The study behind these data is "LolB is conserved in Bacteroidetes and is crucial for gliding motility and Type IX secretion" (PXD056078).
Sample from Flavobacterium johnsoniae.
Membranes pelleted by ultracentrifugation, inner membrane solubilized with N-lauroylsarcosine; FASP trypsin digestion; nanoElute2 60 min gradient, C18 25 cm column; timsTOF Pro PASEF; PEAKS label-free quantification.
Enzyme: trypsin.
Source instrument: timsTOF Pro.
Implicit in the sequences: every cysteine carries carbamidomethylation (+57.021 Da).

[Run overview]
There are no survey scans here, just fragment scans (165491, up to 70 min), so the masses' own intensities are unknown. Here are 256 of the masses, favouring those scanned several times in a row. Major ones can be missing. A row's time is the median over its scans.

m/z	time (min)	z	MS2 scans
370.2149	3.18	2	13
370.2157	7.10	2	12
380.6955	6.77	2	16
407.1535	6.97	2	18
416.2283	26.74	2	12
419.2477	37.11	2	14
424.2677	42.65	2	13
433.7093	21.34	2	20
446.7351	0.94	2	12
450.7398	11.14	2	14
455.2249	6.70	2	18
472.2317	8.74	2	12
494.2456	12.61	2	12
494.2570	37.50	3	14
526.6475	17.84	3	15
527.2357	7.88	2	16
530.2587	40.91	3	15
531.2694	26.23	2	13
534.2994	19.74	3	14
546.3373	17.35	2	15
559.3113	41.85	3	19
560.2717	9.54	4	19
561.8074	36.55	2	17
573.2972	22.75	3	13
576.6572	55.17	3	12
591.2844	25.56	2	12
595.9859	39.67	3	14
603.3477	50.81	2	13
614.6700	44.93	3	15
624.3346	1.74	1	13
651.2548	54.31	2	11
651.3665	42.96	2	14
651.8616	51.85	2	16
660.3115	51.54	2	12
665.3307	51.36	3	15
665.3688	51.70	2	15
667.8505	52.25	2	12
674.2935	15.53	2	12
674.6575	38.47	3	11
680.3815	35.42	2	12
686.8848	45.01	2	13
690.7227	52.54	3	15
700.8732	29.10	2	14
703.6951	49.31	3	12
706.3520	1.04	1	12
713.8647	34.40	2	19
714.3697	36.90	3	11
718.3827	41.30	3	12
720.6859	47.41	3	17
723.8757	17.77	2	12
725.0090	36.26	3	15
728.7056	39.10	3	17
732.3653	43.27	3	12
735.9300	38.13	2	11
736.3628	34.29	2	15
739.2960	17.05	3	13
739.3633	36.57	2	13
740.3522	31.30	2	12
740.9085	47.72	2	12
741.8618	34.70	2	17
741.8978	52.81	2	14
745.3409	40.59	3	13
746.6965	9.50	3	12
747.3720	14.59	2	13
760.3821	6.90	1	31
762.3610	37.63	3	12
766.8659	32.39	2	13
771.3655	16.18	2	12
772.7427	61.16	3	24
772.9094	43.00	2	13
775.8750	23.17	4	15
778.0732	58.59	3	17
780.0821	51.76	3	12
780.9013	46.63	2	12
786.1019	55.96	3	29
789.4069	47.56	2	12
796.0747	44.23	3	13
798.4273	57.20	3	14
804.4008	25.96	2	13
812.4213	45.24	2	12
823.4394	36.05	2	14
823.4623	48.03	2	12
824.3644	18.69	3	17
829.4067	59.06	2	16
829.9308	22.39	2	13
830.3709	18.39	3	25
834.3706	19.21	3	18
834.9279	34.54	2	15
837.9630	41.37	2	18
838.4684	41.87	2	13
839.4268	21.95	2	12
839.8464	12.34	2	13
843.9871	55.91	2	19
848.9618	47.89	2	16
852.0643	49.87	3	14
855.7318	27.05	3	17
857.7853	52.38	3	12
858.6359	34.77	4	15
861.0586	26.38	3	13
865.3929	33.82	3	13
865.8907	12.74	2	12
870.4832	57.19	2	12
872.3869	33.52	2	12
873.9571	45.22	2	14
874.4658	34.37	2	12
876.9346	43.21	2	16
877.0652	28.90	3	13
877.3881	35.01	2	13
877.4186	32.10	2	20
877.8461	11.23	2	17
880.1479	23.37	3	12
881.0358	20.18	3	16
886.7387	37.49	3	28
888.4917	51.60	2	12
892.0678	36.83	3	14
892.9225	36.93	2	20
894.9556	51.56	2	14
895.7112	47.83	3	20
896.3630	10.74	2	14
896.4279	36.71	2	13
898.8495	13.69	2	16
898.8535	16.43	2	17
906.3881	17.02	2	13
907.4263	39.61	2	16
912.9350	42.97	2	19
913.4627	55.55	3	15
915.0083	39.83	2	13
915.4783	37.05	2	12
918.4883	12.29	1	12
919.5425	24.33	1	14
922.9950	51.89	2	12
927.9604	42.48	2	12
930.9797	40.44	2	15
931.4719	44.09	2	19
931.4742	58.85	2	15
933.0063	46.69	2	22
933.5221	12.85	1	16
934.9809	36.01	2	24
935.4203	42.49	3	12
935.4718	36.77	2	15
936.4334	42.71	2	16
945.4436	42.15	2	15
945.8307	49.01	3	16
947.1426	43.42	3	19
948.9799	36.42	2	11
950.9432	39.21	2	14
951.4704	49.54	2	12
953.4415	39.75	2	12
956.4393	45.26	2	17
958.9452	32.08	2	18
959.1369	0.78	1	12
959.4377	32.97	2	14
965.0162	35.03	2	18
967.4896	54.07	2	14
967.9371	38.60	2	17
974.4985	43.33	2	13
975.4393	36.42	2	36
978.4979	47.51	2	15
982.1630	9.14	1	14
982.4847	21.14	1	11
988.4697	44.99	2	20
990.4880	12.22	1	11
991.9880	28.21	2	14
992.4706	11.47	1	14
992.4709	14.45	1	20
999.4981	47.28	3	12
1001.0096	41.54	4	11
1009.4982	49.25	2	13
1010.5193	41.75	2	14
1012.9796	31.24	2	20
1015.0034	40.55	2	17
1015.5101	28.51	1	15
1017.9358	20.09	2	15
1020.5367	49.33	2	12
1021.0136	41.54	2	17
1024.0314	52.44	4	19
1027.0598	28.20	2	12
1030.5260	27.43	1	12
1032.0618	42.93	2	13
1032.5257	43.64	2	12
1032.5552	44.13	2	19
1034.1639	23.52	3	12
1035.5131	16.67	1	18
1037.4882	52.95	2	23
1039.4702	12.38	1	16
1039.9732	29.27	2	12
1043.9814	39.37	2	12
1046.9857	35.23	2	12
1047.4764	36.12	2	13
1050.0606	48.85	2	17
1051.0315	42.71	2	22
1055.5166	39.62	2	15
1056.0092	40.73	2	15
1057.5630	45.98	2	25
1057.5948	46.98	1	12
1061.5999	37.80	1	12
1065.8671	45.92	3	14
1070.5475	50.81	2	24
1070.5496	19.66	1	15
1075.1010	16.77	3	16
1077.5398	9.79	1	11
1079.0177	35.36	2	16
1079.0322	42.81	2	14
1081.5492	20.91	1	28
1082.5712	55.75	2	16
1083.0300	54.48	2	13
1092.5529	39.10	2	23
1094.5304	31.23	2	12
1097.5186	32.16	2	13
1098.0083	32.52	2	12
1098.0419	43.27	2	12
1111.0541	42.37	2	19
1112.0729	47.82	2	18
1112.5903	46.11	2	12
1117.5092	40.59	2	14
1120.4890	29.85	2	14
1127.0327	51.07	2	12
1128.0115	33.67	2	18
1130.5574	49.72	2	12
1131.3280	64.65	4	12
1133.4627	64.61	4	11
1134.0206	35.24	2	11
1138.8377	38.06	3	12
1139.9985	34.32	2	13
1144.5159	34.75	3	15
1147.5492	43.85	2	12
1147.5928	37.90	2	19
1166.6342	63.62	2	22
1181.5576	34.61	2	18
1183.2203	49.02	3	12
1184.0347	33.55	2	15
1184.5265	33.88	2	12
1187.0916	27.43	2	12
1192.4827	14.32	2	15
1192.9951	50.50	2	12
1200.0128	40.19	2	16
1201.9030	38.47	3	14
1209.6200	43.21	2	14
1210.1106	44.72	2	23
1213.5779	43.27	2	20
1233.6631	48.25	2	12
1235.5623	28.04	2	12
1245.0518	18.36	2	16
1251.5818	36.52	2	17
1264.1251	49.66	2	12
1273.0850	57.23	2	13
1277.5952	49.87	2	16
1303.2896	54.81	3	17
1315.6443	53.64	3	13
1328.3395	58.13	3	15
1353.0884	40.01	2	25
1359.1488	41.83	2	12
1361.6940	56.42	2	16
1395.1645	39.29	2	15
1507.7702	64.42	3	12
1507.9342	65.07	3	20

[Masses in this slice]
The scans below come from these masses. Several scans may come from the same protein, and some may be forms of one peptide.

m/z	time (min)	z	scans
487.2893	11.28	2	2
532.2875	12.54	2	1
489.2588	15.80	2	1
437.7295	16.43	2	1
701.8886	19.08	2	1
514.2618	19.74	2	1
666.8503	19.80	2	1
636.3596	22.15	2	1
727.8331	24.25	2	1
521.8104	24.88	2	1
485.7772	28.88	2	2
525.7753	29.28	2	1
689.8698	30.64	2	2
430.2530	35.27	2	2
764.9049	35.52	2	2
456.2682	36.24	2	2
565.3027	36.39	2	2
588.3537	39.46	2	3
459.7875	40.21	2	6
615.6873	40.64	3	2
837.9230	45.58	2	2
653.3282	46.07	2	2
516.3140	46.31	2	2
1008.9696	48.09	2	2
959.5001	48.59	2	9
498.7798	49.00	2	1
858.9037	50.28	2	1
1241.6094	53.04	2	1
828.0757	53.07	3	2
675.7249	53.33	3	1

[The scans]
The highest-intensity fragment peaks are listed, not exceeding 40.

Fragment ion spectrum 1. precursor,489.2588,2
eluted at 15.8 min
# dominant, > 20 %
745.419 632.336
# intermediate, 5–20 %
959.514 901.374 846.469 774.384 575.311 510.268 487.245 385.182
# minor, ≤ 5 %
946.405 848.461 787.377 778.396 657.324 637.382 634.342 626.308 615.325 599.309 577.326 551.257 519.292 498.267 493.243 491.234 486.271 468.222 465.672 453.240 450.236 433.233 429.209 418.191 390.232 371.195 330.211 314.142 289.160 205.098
Fragment annotation: 390.232 [y(4)], 575.311 [y(6) +GQ], 632.336 [y(7) +G], 745.419 [y(8) +I], 846.469 [y(9) +T], 205.098 [a(2)]
Ranking:
1. MTIGGQAATK (0.99)

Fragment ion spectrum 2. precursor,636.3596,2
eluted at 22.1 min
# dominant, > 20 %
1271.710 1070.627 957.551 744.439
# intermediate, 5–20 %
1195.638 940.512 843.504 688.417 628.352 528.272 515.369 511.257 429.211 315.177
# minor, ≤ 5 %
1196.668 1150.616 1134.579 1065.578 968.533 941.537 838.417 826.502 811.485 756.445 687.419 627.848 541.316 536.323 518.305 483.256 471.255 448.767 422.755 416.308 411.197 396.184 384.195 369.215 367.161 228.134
Fragment annotation: 515.369 [y(4)], 687.419 [y(6) +GD], 744.439 [y(7) +G], 843.504 [y(8) +V], 957.551 [y(9) +N], 1070.627 [y(10) +I], 429.211 [b(4)], 528.272 [b(5) +V], 940.512 [y(9)-NH3], 411.197 [b(4)-H2O], 511.257 [b(5)-NH3], 838.417 [b(9)-H2O], 627.848 [precursor-NH3++], 1271.710 [precursor], 228.134 [int(NI)]
Ranking:
1. SNINVGGDVIKR (0.99)

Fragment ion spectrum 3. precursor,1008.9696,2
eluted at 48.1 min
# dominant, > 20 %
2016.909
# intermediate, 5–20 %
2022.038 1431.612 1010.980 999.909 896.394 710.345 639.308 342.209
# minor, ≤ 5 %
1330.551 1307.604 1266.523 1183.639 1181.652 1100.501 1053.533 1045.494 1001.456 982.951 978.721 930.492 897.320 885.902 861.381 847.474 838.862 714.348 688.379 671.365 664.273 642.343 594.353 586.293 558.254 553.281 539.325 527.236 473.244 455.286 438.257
Fragment annotation: 639.308 [y(5)], 710.345 [y(6) +A], 1100.501 [y(10)], 1330.551 [y(12) +DD], 1431.612 [y(13) +T], 455.286 [b(4)], 2016.909 [precursor], 473.244 [int(IDLM)]
Ranking:
1. IIDLMTDDGFDAASDYVR (0.90)

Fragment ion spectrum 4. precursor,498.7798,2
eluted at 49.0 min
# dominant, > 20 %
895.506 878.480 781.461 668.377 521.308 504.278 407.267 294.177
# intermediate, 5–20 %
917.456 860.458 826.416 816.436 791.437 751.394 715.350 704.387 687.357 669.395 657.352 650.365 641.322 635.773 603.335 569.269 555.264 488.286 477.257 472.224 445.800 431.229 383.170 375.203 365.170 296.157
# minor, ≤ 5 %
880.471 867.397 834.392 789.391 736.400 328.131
Fragment annotation: 407.267 [y(3) +LFK], 521.308 [y(4) +N], 668.377 [y(5) +F], 781.461 [y(6) +L], 895.506 [y(7) +N], 504.278 [y(4)-NH3], 878.480 [y(7)-NH3], 375.203 [int(NLF)], 488.286 [int(LFNL)]
Ranking:
1. TNLFNLFK (0.99)

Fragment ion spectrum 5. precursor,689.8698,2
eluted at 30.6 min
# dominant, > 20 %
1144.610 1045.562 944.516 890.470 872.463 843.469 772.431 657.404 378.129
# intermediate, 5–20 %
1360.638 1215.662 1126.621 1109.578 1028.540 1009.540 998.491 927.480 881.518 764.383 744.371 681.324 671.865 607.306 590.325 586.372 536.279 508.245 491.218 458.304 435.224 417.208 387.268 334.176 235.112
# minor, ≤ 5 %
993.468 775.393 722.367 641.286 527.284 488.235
Fragment annotation: 387.268 [y(3) +VIR], 458.304 [y(4) +A], 586.372 [y(5) +Q], 657.404 [y(6) +A], 772.431 [y(7) +D], 843.469 [y(8) +A], 944.516 [y(9) +T], 1045.562 [y(10) +T], 1144.610 [y(11) +V], 1215.662 [y(12) +A], 235.112 [b(2) +YA], 334.176 [b(3) +V], 435.224 [b(4) +T], 536.279 [b(5) +T], 607.306 [b(6) +A], 927.480 [y(9)-NH3], 1028.540 [y(10)-NH3], 1126.621 [y(11)-H2O], 417.208 [b(4)-H2O]
Ranking:
1. YAVTTADAQAVIR (0.99)

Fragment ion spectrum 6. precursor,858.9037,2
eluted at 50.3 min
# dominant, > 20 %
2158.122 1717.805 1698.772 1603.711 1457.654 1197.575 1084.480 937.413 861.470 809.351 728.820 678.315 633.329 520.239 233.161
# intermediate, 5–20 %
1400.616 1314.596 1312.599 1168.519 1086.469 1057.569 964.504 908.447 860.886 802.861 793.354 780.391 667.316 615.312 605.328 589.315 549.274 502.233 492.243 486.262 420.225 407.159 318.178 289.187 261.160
Fragment annotation: 289.187 [y(3) +AAK], 420.225 [y(4) +M], 549.274 [y(5) +E], 678.315 [y(6) +E], 809.351 [y(7) +M], 937.413 [y(8) +Q], 1084.480 [y(9) +F], 1197.575 [y(10) +L], 1312.599 [y(11) +D], 728.820 [y(13)++ +GS], 1603.711 [y(14) +F], 261.160 [b(2) +IF], 318.178 [b(3) +G], 520.239 [b(5) +SD], 633.329 [b(6) +L], 780.391 [b(7) +F], 908.447 [b(8) +Q], 1168.519 [b(10) +ME], 793.354 [y(14)-H2O++], 502.233 [b(5)-H2O], 615.312 [b(6)-H2O], 233.161 [a(2)], 492.243 [a(5)], 605.328 [a(6)], 407.159 [int(FGSD)]
Ranking:
1. IFGSDLFQMEEMAAK (0.99)

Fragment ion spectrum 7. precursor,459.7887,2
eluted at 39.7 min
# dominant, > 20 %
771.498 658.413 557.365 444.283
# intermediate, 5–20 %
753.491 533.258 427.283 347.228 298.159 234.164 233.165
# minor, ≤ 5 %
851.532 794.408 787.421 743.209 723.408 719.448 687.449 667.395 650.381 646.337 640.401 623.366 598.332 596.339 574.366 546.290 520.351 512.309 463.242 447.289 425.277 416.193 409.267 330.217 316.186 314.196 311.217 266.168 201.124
Fragment annotation: 347.228 [y(3) +ISK], 444.283 [y(4) +P], 557.365 [y(5) +L], 658.413 [y(6) +T], 771.498 [y(7) +I], 640.401 [y(6)-H2O], 753.491 [y(7)-H2O], 233.165 [a(2)], 201.124 [int(IS)], 425.277 [int(ITLP)]
Ranking:
1. FITLPISK (0.99)

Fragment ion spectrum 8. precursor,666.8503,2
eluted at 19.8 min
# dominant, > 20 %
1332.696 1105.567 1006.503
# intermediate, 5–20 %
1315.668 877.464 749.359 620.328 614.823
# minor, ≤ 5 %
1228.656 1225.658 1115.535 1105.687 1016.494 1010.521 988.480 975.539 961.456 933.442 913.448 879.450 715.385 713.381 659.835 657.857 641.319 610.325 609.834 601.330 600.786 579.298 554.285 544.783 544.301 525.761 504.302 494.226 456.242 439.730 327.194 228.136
Fragment annotation: 620.328 [y(5)], 749.359 [y(6) +E], 877.464 [y(7) +K], 1006.503 [y(8) +E], 1105.567 [y(9) +V], 609.834 [y(10)++ +I], 228.136 [b(2) +NI], 456.242 [b(4) +VE], 713.381 [b(6) +KE], 988.480 [y(8)-H2O], 544.783 [y(9)-NH3++], 657.857 [precursor-H2O++], 1332.696 [precursor]
Ranking:
1. NIVEKENMISR (0.99)

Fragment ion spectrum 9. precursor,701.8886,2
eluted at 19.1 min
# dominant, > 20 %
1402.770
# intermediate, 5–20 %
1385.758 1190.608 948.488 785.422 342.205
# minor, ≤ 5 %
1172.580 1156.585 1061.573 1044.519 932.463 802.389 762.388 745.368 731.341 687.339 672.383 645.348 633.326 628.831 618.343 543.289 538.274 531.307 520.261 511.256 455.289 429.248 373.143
Fragment annotation: 429.248 [y(4)], 543.289 [y(5) +N], 785.422 [y(7) +NK], 948.488 [y(8) +Y], 1061.573 [y(9) +I], 1190.608 [y(10) +E], 645.348 [y(11)++ +V], 342.205 [b(3) +LVE], 455.289 [b(4) +I], 618.343 [b(5) +Y], 628.831 [b(11)++], 1402.770 [precursor]
Ranking:
1. LVEIYNKNPNAK (0.99)

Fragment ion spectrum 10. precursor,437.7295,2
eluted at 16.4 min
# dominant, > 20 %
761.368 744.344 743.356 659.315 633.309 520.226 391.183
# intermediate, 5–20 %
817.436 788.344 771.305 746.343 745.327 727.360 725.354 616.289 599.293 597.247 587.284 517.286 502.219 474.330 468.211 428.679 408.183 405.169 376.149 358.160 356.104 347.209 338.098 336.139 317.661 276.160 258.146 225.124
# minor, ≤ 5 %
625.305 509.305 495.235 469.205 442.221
Fragment annotation: 391.183 [y(3) +DEK], 520.226 [y(4) +E], 633.309 [y(5) +L], 761.368 [y(6) +Q], 258.146 [y(2)-H2O], 502.219 [y(4)-H2O], 616.289 [y(5)-NH3], 743.356 [y(6)-H2O], 744.344 [y(6)-NH3], 225.124 [b(2)-NH3], 358.160 [int(LED)]
Ranking:
1. IQLEDEK (0.99)

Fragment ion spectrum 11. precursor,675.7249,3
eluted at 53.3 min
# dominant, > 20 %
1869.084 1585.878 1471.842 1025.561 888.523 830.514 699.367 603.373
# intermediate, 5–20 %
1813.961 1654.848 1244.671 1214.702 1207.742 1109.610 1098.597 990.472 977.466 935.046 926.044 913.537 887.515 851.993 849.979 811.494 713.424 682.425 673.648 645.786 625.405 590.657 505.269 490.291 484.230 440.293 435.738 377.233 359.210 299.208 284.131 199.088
Fragment annotation: 490.291 [y(4)], 603.373 [y(5) +L], 830.514 [y(7) +NI], 887.515 [y(8) +G], 1244.671 [y(11) +EDI], 1471.842 [y(13) +KV], 1585.878 [y(14) +N], 849.979 [y(15)++ +I], 1869.084 [y(17) +GL], 935.046 [y(17)++], 440.293 [b(5)], 682.425 [b(7) +NK], 1025.561 [b(10) +VED], 1098.597 [y(10)-NH3], 926.044 [y(17)-H2O++]
Ranking:
1. GVGLINKVEDIGNILIETK (0.99)

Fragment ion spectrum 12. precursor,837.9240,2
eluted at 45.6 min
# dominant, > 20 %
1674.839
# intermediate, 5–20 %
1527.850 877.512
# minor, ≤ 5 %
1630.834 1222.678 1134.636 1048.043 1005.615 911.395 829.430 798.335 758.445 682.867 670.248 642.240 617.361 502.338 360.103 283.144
Fragment annotation: 502.338 [y(4)], 617.361 [y(5) +D], 877.512 [y(7) +IF], 1005.615 [y(8) +K], 1134.636 [y(9) +E], 682.867 [y(11)++ +DD], 670.248 [b(5)], 798.335 [b(6) +K], 283.144 [a(2)], 642.240 [a(5)], 829.430 [precursor-NH3++], 1674.839 [precursor]
Ranking:
1. FYDDEKIFDITLR (0.90)

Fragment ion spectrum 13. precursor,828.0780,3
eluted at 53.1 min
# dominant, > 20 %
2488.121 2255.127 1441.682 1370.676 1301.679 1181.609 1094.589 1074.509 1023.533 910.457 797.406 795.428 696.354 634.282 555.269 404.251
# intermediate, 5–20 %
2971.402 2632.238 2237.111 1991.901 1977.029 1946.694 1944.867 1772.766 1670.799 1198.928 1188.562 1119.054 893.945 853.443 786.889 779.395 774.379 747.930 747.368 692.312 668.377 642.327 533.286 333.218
Fragment annotation: 333.218 [y(3) +VSK], 404.251 [y(4) +A], 533.286 [y(5) +E], 696.354 [y(6) +Y], 795.428 [y(7) +V], 910.457 [y(8) +D], 1023.533 [y(9) +L], 1094.589 [y(10) +A], 1181.609 [y(11) +S], 2255.127 [y(20)], 555.269 [b(5)], 797.406 [b(7) +LE], 1074.509 [b(9) +NY], 1188.562 [b(10) +N], 2237.111 [y(20)-H2O], 1119.054 [y(20)-H2O++], 779.395 [b(7)-H2O], 1370.676 [b(12)-H2O], 1441.682 [b(13)-H2O], 1670.799 [b(15)-NH3]
Ranking:
1. INPTELENYNLSALDVYEAVSK (0.99)

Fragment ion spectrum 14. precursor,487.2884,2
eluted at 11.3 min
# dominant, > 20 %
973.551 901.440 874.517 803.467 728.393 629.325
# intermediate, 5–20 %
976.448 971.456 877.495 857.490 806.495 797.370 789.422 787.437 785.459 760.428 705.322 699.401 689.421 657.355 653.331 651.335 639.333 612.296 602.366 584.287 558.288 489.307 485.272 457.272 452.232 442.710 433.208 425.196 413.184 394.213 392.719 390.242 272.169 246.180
Fragment annotation: 246.180 [y(2) +VK], 489.307 [y(4) +KD], 689.421 [y(6) +SI], 803.467 [y(7) +N], 485.272 [b(5)], 728.393 [b(7) +KD], 785.459 [y(7)-H2O]
Ranking:
1. VANSIKDVK (0.99)

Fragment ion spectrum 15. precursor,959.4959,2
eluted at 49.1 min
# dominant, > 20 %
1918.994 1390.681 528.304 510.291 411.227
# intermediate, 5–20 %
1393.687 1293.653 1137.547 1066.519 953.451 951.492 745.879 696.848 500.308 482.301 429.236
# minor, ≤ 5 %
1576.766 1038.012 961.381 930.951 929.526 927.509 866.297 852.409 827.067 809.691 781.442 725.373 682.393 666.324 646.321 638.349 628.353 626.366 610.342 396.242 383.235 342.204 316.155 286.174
Fragment annotation: 852.409 [y(8)], 951.492 [y(9) +V], 1066.519 [y(10) +D], 1137.547 [y(11) +A], 1293.653 [y(13) +GV], 1390.681 [y(14) +P], 1576.766 [y(16) +SV], 342.204 [b(3) +ELV], 429.236 [b(4) +S], 528.304 [b(5) +V], 781.442 [b(8) +PGV], 411.227 [b(4)-H2O], 510.291 [b(5)-H2O], 500.308 [a(5)]
Ranking:
1. ELVSVPGVADVVSFGGEEK (0.90)

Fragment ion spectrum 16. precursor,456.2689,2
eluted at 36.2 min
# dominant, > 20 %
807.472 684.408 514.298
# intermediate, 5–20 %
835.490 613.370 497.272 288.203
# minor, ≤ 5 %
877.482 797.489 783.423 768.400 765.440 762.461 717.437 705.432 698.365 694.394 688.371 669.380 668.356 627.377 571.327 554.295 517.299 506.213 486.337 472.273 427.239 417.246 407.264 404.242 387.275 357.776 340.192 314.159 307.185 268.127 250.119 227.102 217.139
Fragment annotation: 288.203 [y(2) +LR], 417.246 [y(3) +E], 514.298 [y(4) +P], 627.377 [y(5) +L], 684.408 [y(6) +G], 797.489 [y(7) +I], 497.272 [y(4)-NH3], 268.127 [b(3)-NH3], 227.102 [int(PE)]
Ranking:
1. NIGLPELR (0.99)

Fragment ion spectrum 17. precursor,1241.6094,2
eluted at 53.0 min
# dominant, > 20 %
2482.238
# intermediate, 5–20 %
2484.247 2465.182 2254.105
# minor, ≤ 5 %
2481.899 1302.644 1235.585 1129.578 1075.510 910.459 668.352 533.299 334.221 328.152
Fragment annotation: 533.299 [y(5)], 910.459 [y(8) +DVY], 668.352 [b(6)], 2482.238 [precursor]
Ranking:
1. INPTELENYNLSALDVYEAVSK (0.60)

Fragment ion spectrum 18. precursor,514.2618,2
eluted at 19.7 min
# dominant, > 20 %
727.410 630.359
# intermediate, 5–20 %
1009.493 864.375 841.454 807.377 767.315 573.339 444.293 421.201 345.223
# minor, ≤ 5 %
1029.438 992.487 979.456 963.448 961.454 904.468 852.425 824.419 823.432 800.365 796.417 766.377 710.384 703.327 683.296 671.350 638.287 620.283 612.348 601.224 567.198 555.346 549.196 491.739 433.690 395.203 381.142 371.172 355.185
Fragment annotation: 345.223 [y(3) +IGR], 444.293 [y(4) +V], 573.339 [y(5) +E], 630.359 [y(6) +G], 727.410 [y(7) +P], 841.454 [y(8) +N], 683.296 [b(7)], 612.348 [y(6)-H2O], 710.384 [y(7)-NH3], 823.432 [y(8)-H2O], 824.419 [y(8)-NH3], 381.142 [b(4)-NH3], 567.198 [b(6)-NH3]
Ranking:
1. GENPGEVIGR (0.99)

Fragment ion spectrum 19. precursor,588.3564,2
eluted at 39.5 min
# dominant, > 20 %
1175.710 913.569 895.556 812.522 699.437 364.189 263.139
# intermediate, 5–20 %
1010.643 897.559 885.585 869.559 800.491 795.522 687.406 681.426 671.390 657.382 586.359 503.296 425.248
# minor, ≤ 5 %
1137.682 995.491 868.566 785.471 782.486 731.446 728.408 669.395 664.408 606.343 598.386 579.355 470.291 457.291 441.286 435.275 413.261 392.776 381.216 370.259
Fragment annotation: 800.491 [y(7)], 913.569 [y(8) +I], 457.291 [y(8)++], 263.139 [b(2) +YV], 782.486 [y(7)-H2O], 895.556 [y(8)-H2O], 579.355 [precursor-H2O++], 1175.710 [precursor]
Ranking:
1. YVIKSDLPIK (0.60)

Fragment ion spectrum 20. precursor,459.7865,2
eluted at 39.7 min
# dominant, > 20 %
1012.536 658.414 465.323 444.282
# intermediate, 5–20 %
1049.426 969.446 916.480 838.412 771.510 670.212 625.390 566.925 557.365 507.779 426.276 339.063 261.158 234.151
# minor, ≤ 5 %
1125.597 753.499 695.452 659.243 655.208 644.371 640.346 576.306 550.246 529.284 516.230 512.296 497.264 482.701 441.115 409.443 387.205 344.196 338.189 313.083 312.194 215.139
The same precursor as scan 7 and at about the same time. Recurring here: that scan's y(4), y(5) and y(6).
Fragment annotation: 444.282 [y(4)], 557.365 [y(5) +L], 658.414 [y(6) +T], 261.158 [b(2) +FI], 426.276 [y(4)-H2O], 344.196 [b(3)-H2O], 215.139 [int(IT)], 312.194 [int(TLP)]
Ranking:
1. FITLPISK (0.99)

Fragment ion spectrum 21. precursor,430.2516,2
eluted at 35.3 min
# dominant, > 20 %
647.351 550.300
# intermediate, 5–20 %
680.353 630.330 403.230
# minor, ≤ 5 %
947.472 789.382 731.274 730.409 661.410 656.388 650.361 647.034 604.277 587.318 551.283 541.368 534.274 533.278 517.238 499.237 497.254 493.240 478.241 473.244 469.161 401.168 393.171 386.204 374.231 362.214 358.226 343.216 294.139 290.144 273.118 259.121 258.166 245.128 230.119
Fragment annotation: 290.144 [y(2) +DR], 403.230 [y(3) +I], 550.300 [y(4) +F], 647.351 [y(5) +P], 273.118 [y(2)-NH3], 386.204 [y(3)-NH3], 533.278 [y(4)-NH3], 630.330 [y(5)-NH3], 245.128 [int(PF)]
Ranking:
1. IVPFIDR (0.90)

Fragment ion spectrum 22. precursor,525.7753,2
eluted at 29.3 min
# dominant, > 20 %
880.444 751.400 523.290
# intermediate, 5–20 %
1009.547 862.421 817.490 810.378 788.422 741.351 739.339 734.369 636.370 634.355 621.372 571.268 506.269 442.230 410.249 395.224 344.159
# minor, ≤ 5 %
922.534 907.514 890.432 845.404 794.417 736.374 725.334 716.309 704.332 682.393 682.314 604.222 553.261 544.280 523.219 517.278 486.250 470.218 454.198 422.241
Fragment annotation: 523.290 [y(4)], 636.370 [y(5) +I], 751.400 [y(6) +D], 880.444 [y(7) +E], 506.269 [y(4)-NH3], 734.369 [y(6)-NH3], 862.421 [y(7)-H2O], 442.230 [int(DINV)]
Ranking:
1. GIEDINVYK (0.99)

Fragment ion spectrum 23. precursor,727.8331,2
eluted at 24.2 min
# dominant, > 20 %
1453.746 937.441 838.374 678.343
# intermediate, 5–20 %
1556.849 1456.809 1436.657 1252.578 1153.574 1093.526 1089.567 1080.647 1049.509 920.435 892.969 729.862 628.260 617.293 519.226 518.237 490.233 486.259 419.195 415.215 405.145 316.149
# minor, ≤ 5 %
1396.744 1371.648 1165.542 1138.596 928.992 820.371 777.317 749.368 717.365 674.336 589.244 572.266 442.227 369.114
Fragment annotation: 678.343 [y(7)], 838.374 [y(8) +C], 937.441 [y(9) +V], 1165.542 [y(11) +DL], 1252.578 [y(12) +S], 405.145 [b(4)], 518.237 [b(5) +L], 617.293 [b(6) +V], 777.317 [b(7) +C], 820.371 [y(8)-H2O], 490.233 [a(5)], 316.149 [int(SDL)]
Ranking:
1. AMSDLVCTSSNAAK (0.90)

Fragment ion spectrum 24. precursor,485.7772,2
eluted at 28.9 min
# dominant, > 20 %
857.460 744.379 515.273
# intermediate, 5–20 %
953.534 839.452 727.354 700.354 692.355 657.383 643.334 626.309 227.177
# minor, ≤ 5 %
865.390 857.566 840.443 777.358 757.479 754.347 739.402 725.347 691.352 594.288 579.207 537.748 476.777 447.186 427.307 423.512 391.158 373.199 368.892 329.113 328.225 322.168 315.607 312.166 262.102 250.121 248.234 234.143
Fragment annotation: 515.273 [y(4)], 643.334 [y(5) +Q], 322.168 [y(5)++], 744.379 [y(6) +T], 857.460 [y(7) +I], 227.177 [b(2) +II], 328.225 [b(3) +T], 739.402 [b(6) +QWP], 312.166 [y(3)-NH3], 626.309 [y(5)-NH3], 727.354 [y(6)-NH3], 839.452 [y(7)-H2O], 840.443 [y(7)-NH3], 476.777 [precursor-H2O++]
Ranking:
1. IITQWPGR (0.99)

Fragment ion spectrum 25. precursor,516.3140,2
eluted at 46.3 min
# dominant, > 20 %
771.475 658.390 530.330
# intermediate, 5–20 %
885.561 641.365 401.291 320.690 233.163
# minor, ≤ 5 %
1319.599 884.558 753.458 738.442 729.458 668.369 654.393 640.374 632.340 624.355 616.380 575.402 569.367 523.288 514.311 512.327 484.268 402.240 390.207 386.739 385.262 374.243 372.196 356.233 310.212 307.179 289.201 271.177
Fragment annotation: 401.291 [y(3) +IIR], 530.330 [y(4) +E], 658.390 [y(5) +Q], 771.475 [y(6) +I], 884.558 [y(7) +L], 374.243 [b(3) +FLI], 271.177 [y(2)-NH3], 640.374 [y(5)-H2O], 641.365 [y(5)-NH3], 320.690 [y(5)-H2O++], 753.458 [y(6)-H2O], 356.233 [b(3)-H2O], 233.163 [a(2)]
Ranking:
1. FLIQEIIR (0.99)

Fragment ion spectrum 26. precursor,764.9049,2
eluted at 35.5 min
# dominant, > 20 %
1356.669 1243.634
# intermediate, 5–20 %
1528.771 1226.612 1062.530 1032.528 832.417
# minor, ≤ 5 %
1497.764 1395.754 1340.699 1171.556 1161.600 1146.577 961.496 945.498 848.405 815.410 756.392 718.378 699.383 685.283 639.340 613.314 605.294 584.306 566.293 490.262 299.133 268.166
Fragment annotation: 490.262 [y(4)], 605.294 [y(5) +D], 718.378 [y(6) +L], 832.417 [y(7) +N], 945.498 [y(8) +I], 1032.528 [y(9) +S], 1146.577 [y(10) +N], 1243.634 [y(11) +P], 584.306 [b(6)], 1226.612 [y(11)-NH3], 613.314 [y(11)-H2O++], 268.166 [b(3)-H2O], 566.293 [b(6)-H2O], 756.392 [precursor-NH3++], 299.133 [int(PNS)]
Ranking:
1. ATLPNSINLDESVR (0.99)

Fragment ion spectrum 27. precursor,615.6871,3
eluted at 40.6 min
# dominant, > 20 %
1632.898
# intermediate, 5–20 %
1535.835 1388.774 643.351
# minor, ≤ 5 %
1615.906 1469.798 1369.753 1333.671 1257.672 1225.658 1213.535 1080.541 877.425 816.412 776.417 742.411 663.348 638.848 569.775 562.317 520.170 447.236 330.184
Compared with scan 21, the neutral mass is about 985.55 Da heavier. Moved by the same mass: that scan's y(3) to 1388.774 (y(12) here), y(4) to 1535.835 (y(13) here), y(5) to 1632.898 (y(14) here).
Fragment annotation: 562.317 [y(5)], 1388.774 [y(12)], 1535.835 [y(13) +F], 1632.898 [y(14) +P], 1257.672 [y(11)-H2O]
Ranking:
1. IVPFIDRTELVNTTVK (0.90)

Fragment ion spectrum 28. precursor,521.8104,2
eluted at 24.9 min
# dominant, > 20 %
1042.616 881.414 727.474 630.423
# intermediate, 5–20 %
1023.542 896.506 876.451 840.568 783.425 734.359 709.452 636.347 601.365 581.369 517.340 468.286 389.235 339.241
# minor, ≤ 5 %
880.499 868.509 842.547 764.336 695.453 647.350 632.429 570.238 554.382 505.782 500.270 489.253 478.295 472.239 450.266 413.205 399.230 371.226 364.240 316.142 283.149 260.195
Fragment annotation: 260.195 [y(2) +IK], 389.235 [y(3) +E], 517.340 [y(4) +K], 630.423 [y(5) +I], 727.474 [y(6) +P], 364.240 [y(6)++], 840.568 [y(7) +L], 478.295 [y(8)++ +D], 413.205 [b(4)], 783.425 [b(7) +IKE], 896.506 [b(8) +I], 371.226 [y(3)-H2O], 709.452 [y(6)-H2O], 1042.616 [precursor], 339.241 [int(PIK)], 468.286 [int(PIKE)], 581.369 [int(PIKEI)]
Ranking:
1. SDLPIKEIK (0.99)

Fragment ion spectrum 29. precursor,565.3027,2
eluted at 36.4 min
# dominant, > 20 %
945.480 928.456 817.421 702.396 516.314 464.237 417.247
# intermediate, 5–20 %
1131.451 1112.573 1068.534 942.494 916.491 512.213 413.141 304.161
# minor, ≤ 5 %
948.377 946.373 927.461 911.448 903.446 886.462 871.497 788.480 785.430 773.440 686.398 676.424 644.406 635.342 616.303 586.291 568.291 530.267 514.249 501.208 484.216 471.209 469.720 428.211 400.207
Fragment annotation: 304.161 [y(2) +ER], 417.247 [y(3) +I], 516.314 [y(4) +V], 702.396 [y(5) +W], 817.421 [y(6) +D], 945.480 [y(7) +Q], 428.211 [b(4)], 400.207 [y(6)-H2O++], 927.461 [y(7)-H2O], 928.456 [y(7)-NH3], 464.237 [y(7)-H2O++]
Ranking:
1. AIQDWVIER (0.99)

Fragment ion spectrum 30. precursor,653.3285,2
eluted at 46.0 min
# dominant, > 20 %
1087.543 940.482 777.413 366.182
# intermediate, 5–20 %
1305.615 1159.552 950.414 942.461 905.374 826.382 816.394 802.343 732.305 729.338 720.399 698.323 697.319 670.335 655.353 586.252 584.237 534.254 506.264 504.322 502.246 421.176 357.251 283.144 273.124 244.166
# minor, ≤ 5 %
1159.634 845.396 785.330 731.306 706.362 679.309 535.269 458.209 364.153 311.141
Fragment annotation: 244.166 [y(2) +PK], 357.251 [y(3) +I], 504.322 [y(4) +F], 720.399 [y(6) +SE], 777.413 [y(7) +G], 940.482 [y(8) +Y], 1087.543 [y(9) +F], 366.182 [b(3) +FAF], 802.343 [b(7)], 1159.552 [b(10) +FIP], 535.269 [y(9)-H2O++], 283.144 [int(FY-CO)], 311.141 [int(FY)], 364.153 [int(SEF)], 421.176 [int(GSEF)]
Ranking:
1. FAFYGSEFIPK (0.99)

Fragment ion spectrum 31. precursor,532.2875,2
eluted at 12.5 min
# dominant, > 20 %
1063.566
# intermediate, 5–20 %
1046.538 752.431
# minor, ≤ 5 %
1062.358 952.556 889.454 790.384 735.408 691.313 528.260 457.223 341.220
Fragment annotation: 735.408 [y(6)], 457.223 [b(4)], 528.260 [b(5) +A], 691.313 [b(6) +Y], 790.384 [b(7) +V], 889.454 [b(8) +V], 1063.566 [precursor]
Ranking:
1. RGDQAYVVR (0.90)

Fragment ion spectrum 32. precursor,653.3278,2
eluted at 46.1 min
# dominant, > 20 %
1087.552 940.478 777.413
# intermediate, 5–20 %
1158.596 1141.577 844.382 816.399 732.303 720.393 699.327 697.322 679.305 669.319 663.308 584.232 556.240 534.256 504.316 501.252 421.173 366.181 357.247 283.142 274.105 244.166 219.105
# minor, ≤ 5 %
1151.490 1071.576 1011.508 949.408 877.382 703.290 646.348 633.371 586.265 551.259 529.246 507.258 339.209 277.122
Same precursor as scan 30 and at about the same time. The peaks in common include that scan's b(3), y(2), y(3), y(4), y(6), y(7), y(8) and y(9).
Fragment annotation: 244.166 [y(2) +PK], 357.247 [y(3) +I], 504.316 [y(4) +F], 720.393 [y(6) +SE], 777.413 [y(7) +G], 940.478 [y(8) +Y], 1087.552 [y(9) +F], 1158.596 [y(10) +A], 366.181 [b(3) +FAF], 529.246 [b(4) +Y], 586.265 [b(5) +G], 949.408 [b(8) +SEF], 501.252 [a(4)], 274.105 [int(GSE)], 421.173 [int(GSEF)]
Ranking:
1. FAFYGSEFIPK (0.99)

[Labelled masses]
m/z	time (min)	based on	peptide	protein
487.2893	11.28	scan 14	VANSIKDVK	Cobalt-zinc-cadmium resistance protein CzcA (A0A1M5QJB6)
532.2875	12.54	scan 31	RGDQAYVVR	Cobalt-zinc-cadmium resistance protein CzcA (A0A1M5QJB6)
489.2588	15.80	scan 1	MTIGGQAATK	Cobalt-zinc-cadmium resistance protein CzcA (A0A1M5QJB6)
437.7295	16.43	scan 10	IQLEDEK	Cobalt-zinc-cadmium resistance protein CzcA (A0A1M5QJB6)
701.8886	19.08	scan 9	LVEIYNKNPNAK	nadA
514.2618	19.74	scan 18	GENPGEVIGR	Cobalt-zinc-cadmium resistance protein CzcA (A0A1M5QJB6)
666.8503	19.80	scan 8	NIVEKENMISR	Cobalt-zinc-cadmium resistance protein CzcA (A0A1M5QJB6)
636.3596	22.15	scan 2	SNINVGGDVIKR	Cobalt-zinc-cadmium resistance protein CzcA (A0A1M5QJB6)
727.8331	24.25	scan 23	AMSDLVCTSSNAAK	nadA
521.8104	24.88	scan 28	SDLPIKEIK	Cobalt-zinc-cadmium resistance protein CzcA (A0A1M5QJB6)
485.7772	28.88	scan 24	IITQWPGR	Cobalt-zinc-cadmium resistance protein CzcA (A0A1M5QJB6)
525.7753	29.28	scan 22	GIEDINVYK	Cobalt-zinc-cadmium resistance protein CzcA (A0A1M5QJB6)
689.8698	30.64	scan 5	YAVTTADAQAVIR	Cobalt-zinc-cadmium resistance protein CzcA (A0A1M5QJB6)
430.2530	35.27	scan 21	IVPFIDR	Cobalt-zinc-cadmium resistance protein CzcA (A0A1M5QJB6)
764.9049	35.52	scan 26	ATLPNSINLDESVR	Cobalt-zinc-cadmium resistance protein CzcA (A0A1M5QJB6)
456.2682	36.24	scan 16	NIGLPELR	Cobalt-zinc-cadmium resistance protein CzcA (A0A1M5QJB6)
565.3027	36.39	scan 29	AIQDWVIER	Cobalt-zinc-cadmium resistance protein CzcA (A0A1M5QJB6)
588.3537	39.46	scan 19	YVIKSDLPIK (uncertain)	Cobalt-zinc-cadmium resistance protein CzcA (A0A1M5QJB6), if the peptide is right
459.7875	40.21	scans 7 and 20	FITLPISK	Cobalt-zinc-cadmium resistance protein CzcA (A0A1M5QJB6)
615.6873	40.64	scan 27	IVPFIDRTELVNTTVK	Cobalt-zinc-cadmium resistance protein CzcA (A0A1M5QJB6)
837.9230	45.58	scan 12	FYDDEKIFDITLR	Cobalt-zinc-cadmium resistance protein CzcA (A0A1M5QJB6)
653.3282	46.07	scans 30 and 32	FAFYGSEFIPK	Cobalt-zinc-cadmium resistance protein CzcA (A0A1M5QJB6)
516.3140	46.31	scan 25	FLIQEIIR	nadA
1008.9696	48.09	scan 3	IIDLMTDDGFDAASDYVR	Iron-sulfur cluster assembly protein (A0A1M5H9M5)
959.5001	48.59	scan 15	ELVSVPGVADVVSFGGEEK	Cobalt-zinc-cadmium resistance protein CzcA (A0A1M5QJB6)
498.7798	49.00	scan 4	TNLFNLFK	Cobalt-zinc-cadmium resistance protein CzcA (A0A1M5QJB6)
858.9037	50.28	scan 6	IFGSDLFQMEEMAAK	Cobalt-zinc-cadmium resistance protein CzcA (A0A1M5QJB6)
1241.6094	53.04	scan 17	INPTELENYNLSALDVYEAVSK (uncertain)	Cobalt-zinc-cadmium resistance protein CzcA (A0A1M5QJB6), if the peptide is right
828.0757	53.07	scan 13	INPTELENYNLSALDVYEAVSK	Cobalt-zinc-cadmium resistance protein CzcA (A0A1M5QJB6)
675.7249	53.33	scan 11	GVGLINKVEDIGNILIETK	Cobalt-zinc-cadmium resistance protein CzcA (A0A1M5QJB6)

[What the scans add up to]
- Scans 1, 2, 4, 5, 6, 7, 8, 10, 11, 12, 13, 14, 15, 16, 18, 20, 21, 22, 24, 26, 27, 28, 29, 30, 31 and 32: 24 peptides of Cobalt-zinc-cadmium resistance protein CzcA (SAMN05444388_10749, A0A1M5QJB6). These scans cover residues 52-59, 67-74, 147-183, 189-249, 291-300, 319-334, 504-514, 518-525, 549-559, 569-582, 681-728 and 732-767 of its 1034 residues. Scans 17 and 19 may belong here too.
- Scans 9, 23 and 25: 3 peptides of Quinolinate synthase (nadA, A5FCK1). These scans cover residues 5-12, 121-134 and 183-194 of its 310 residues.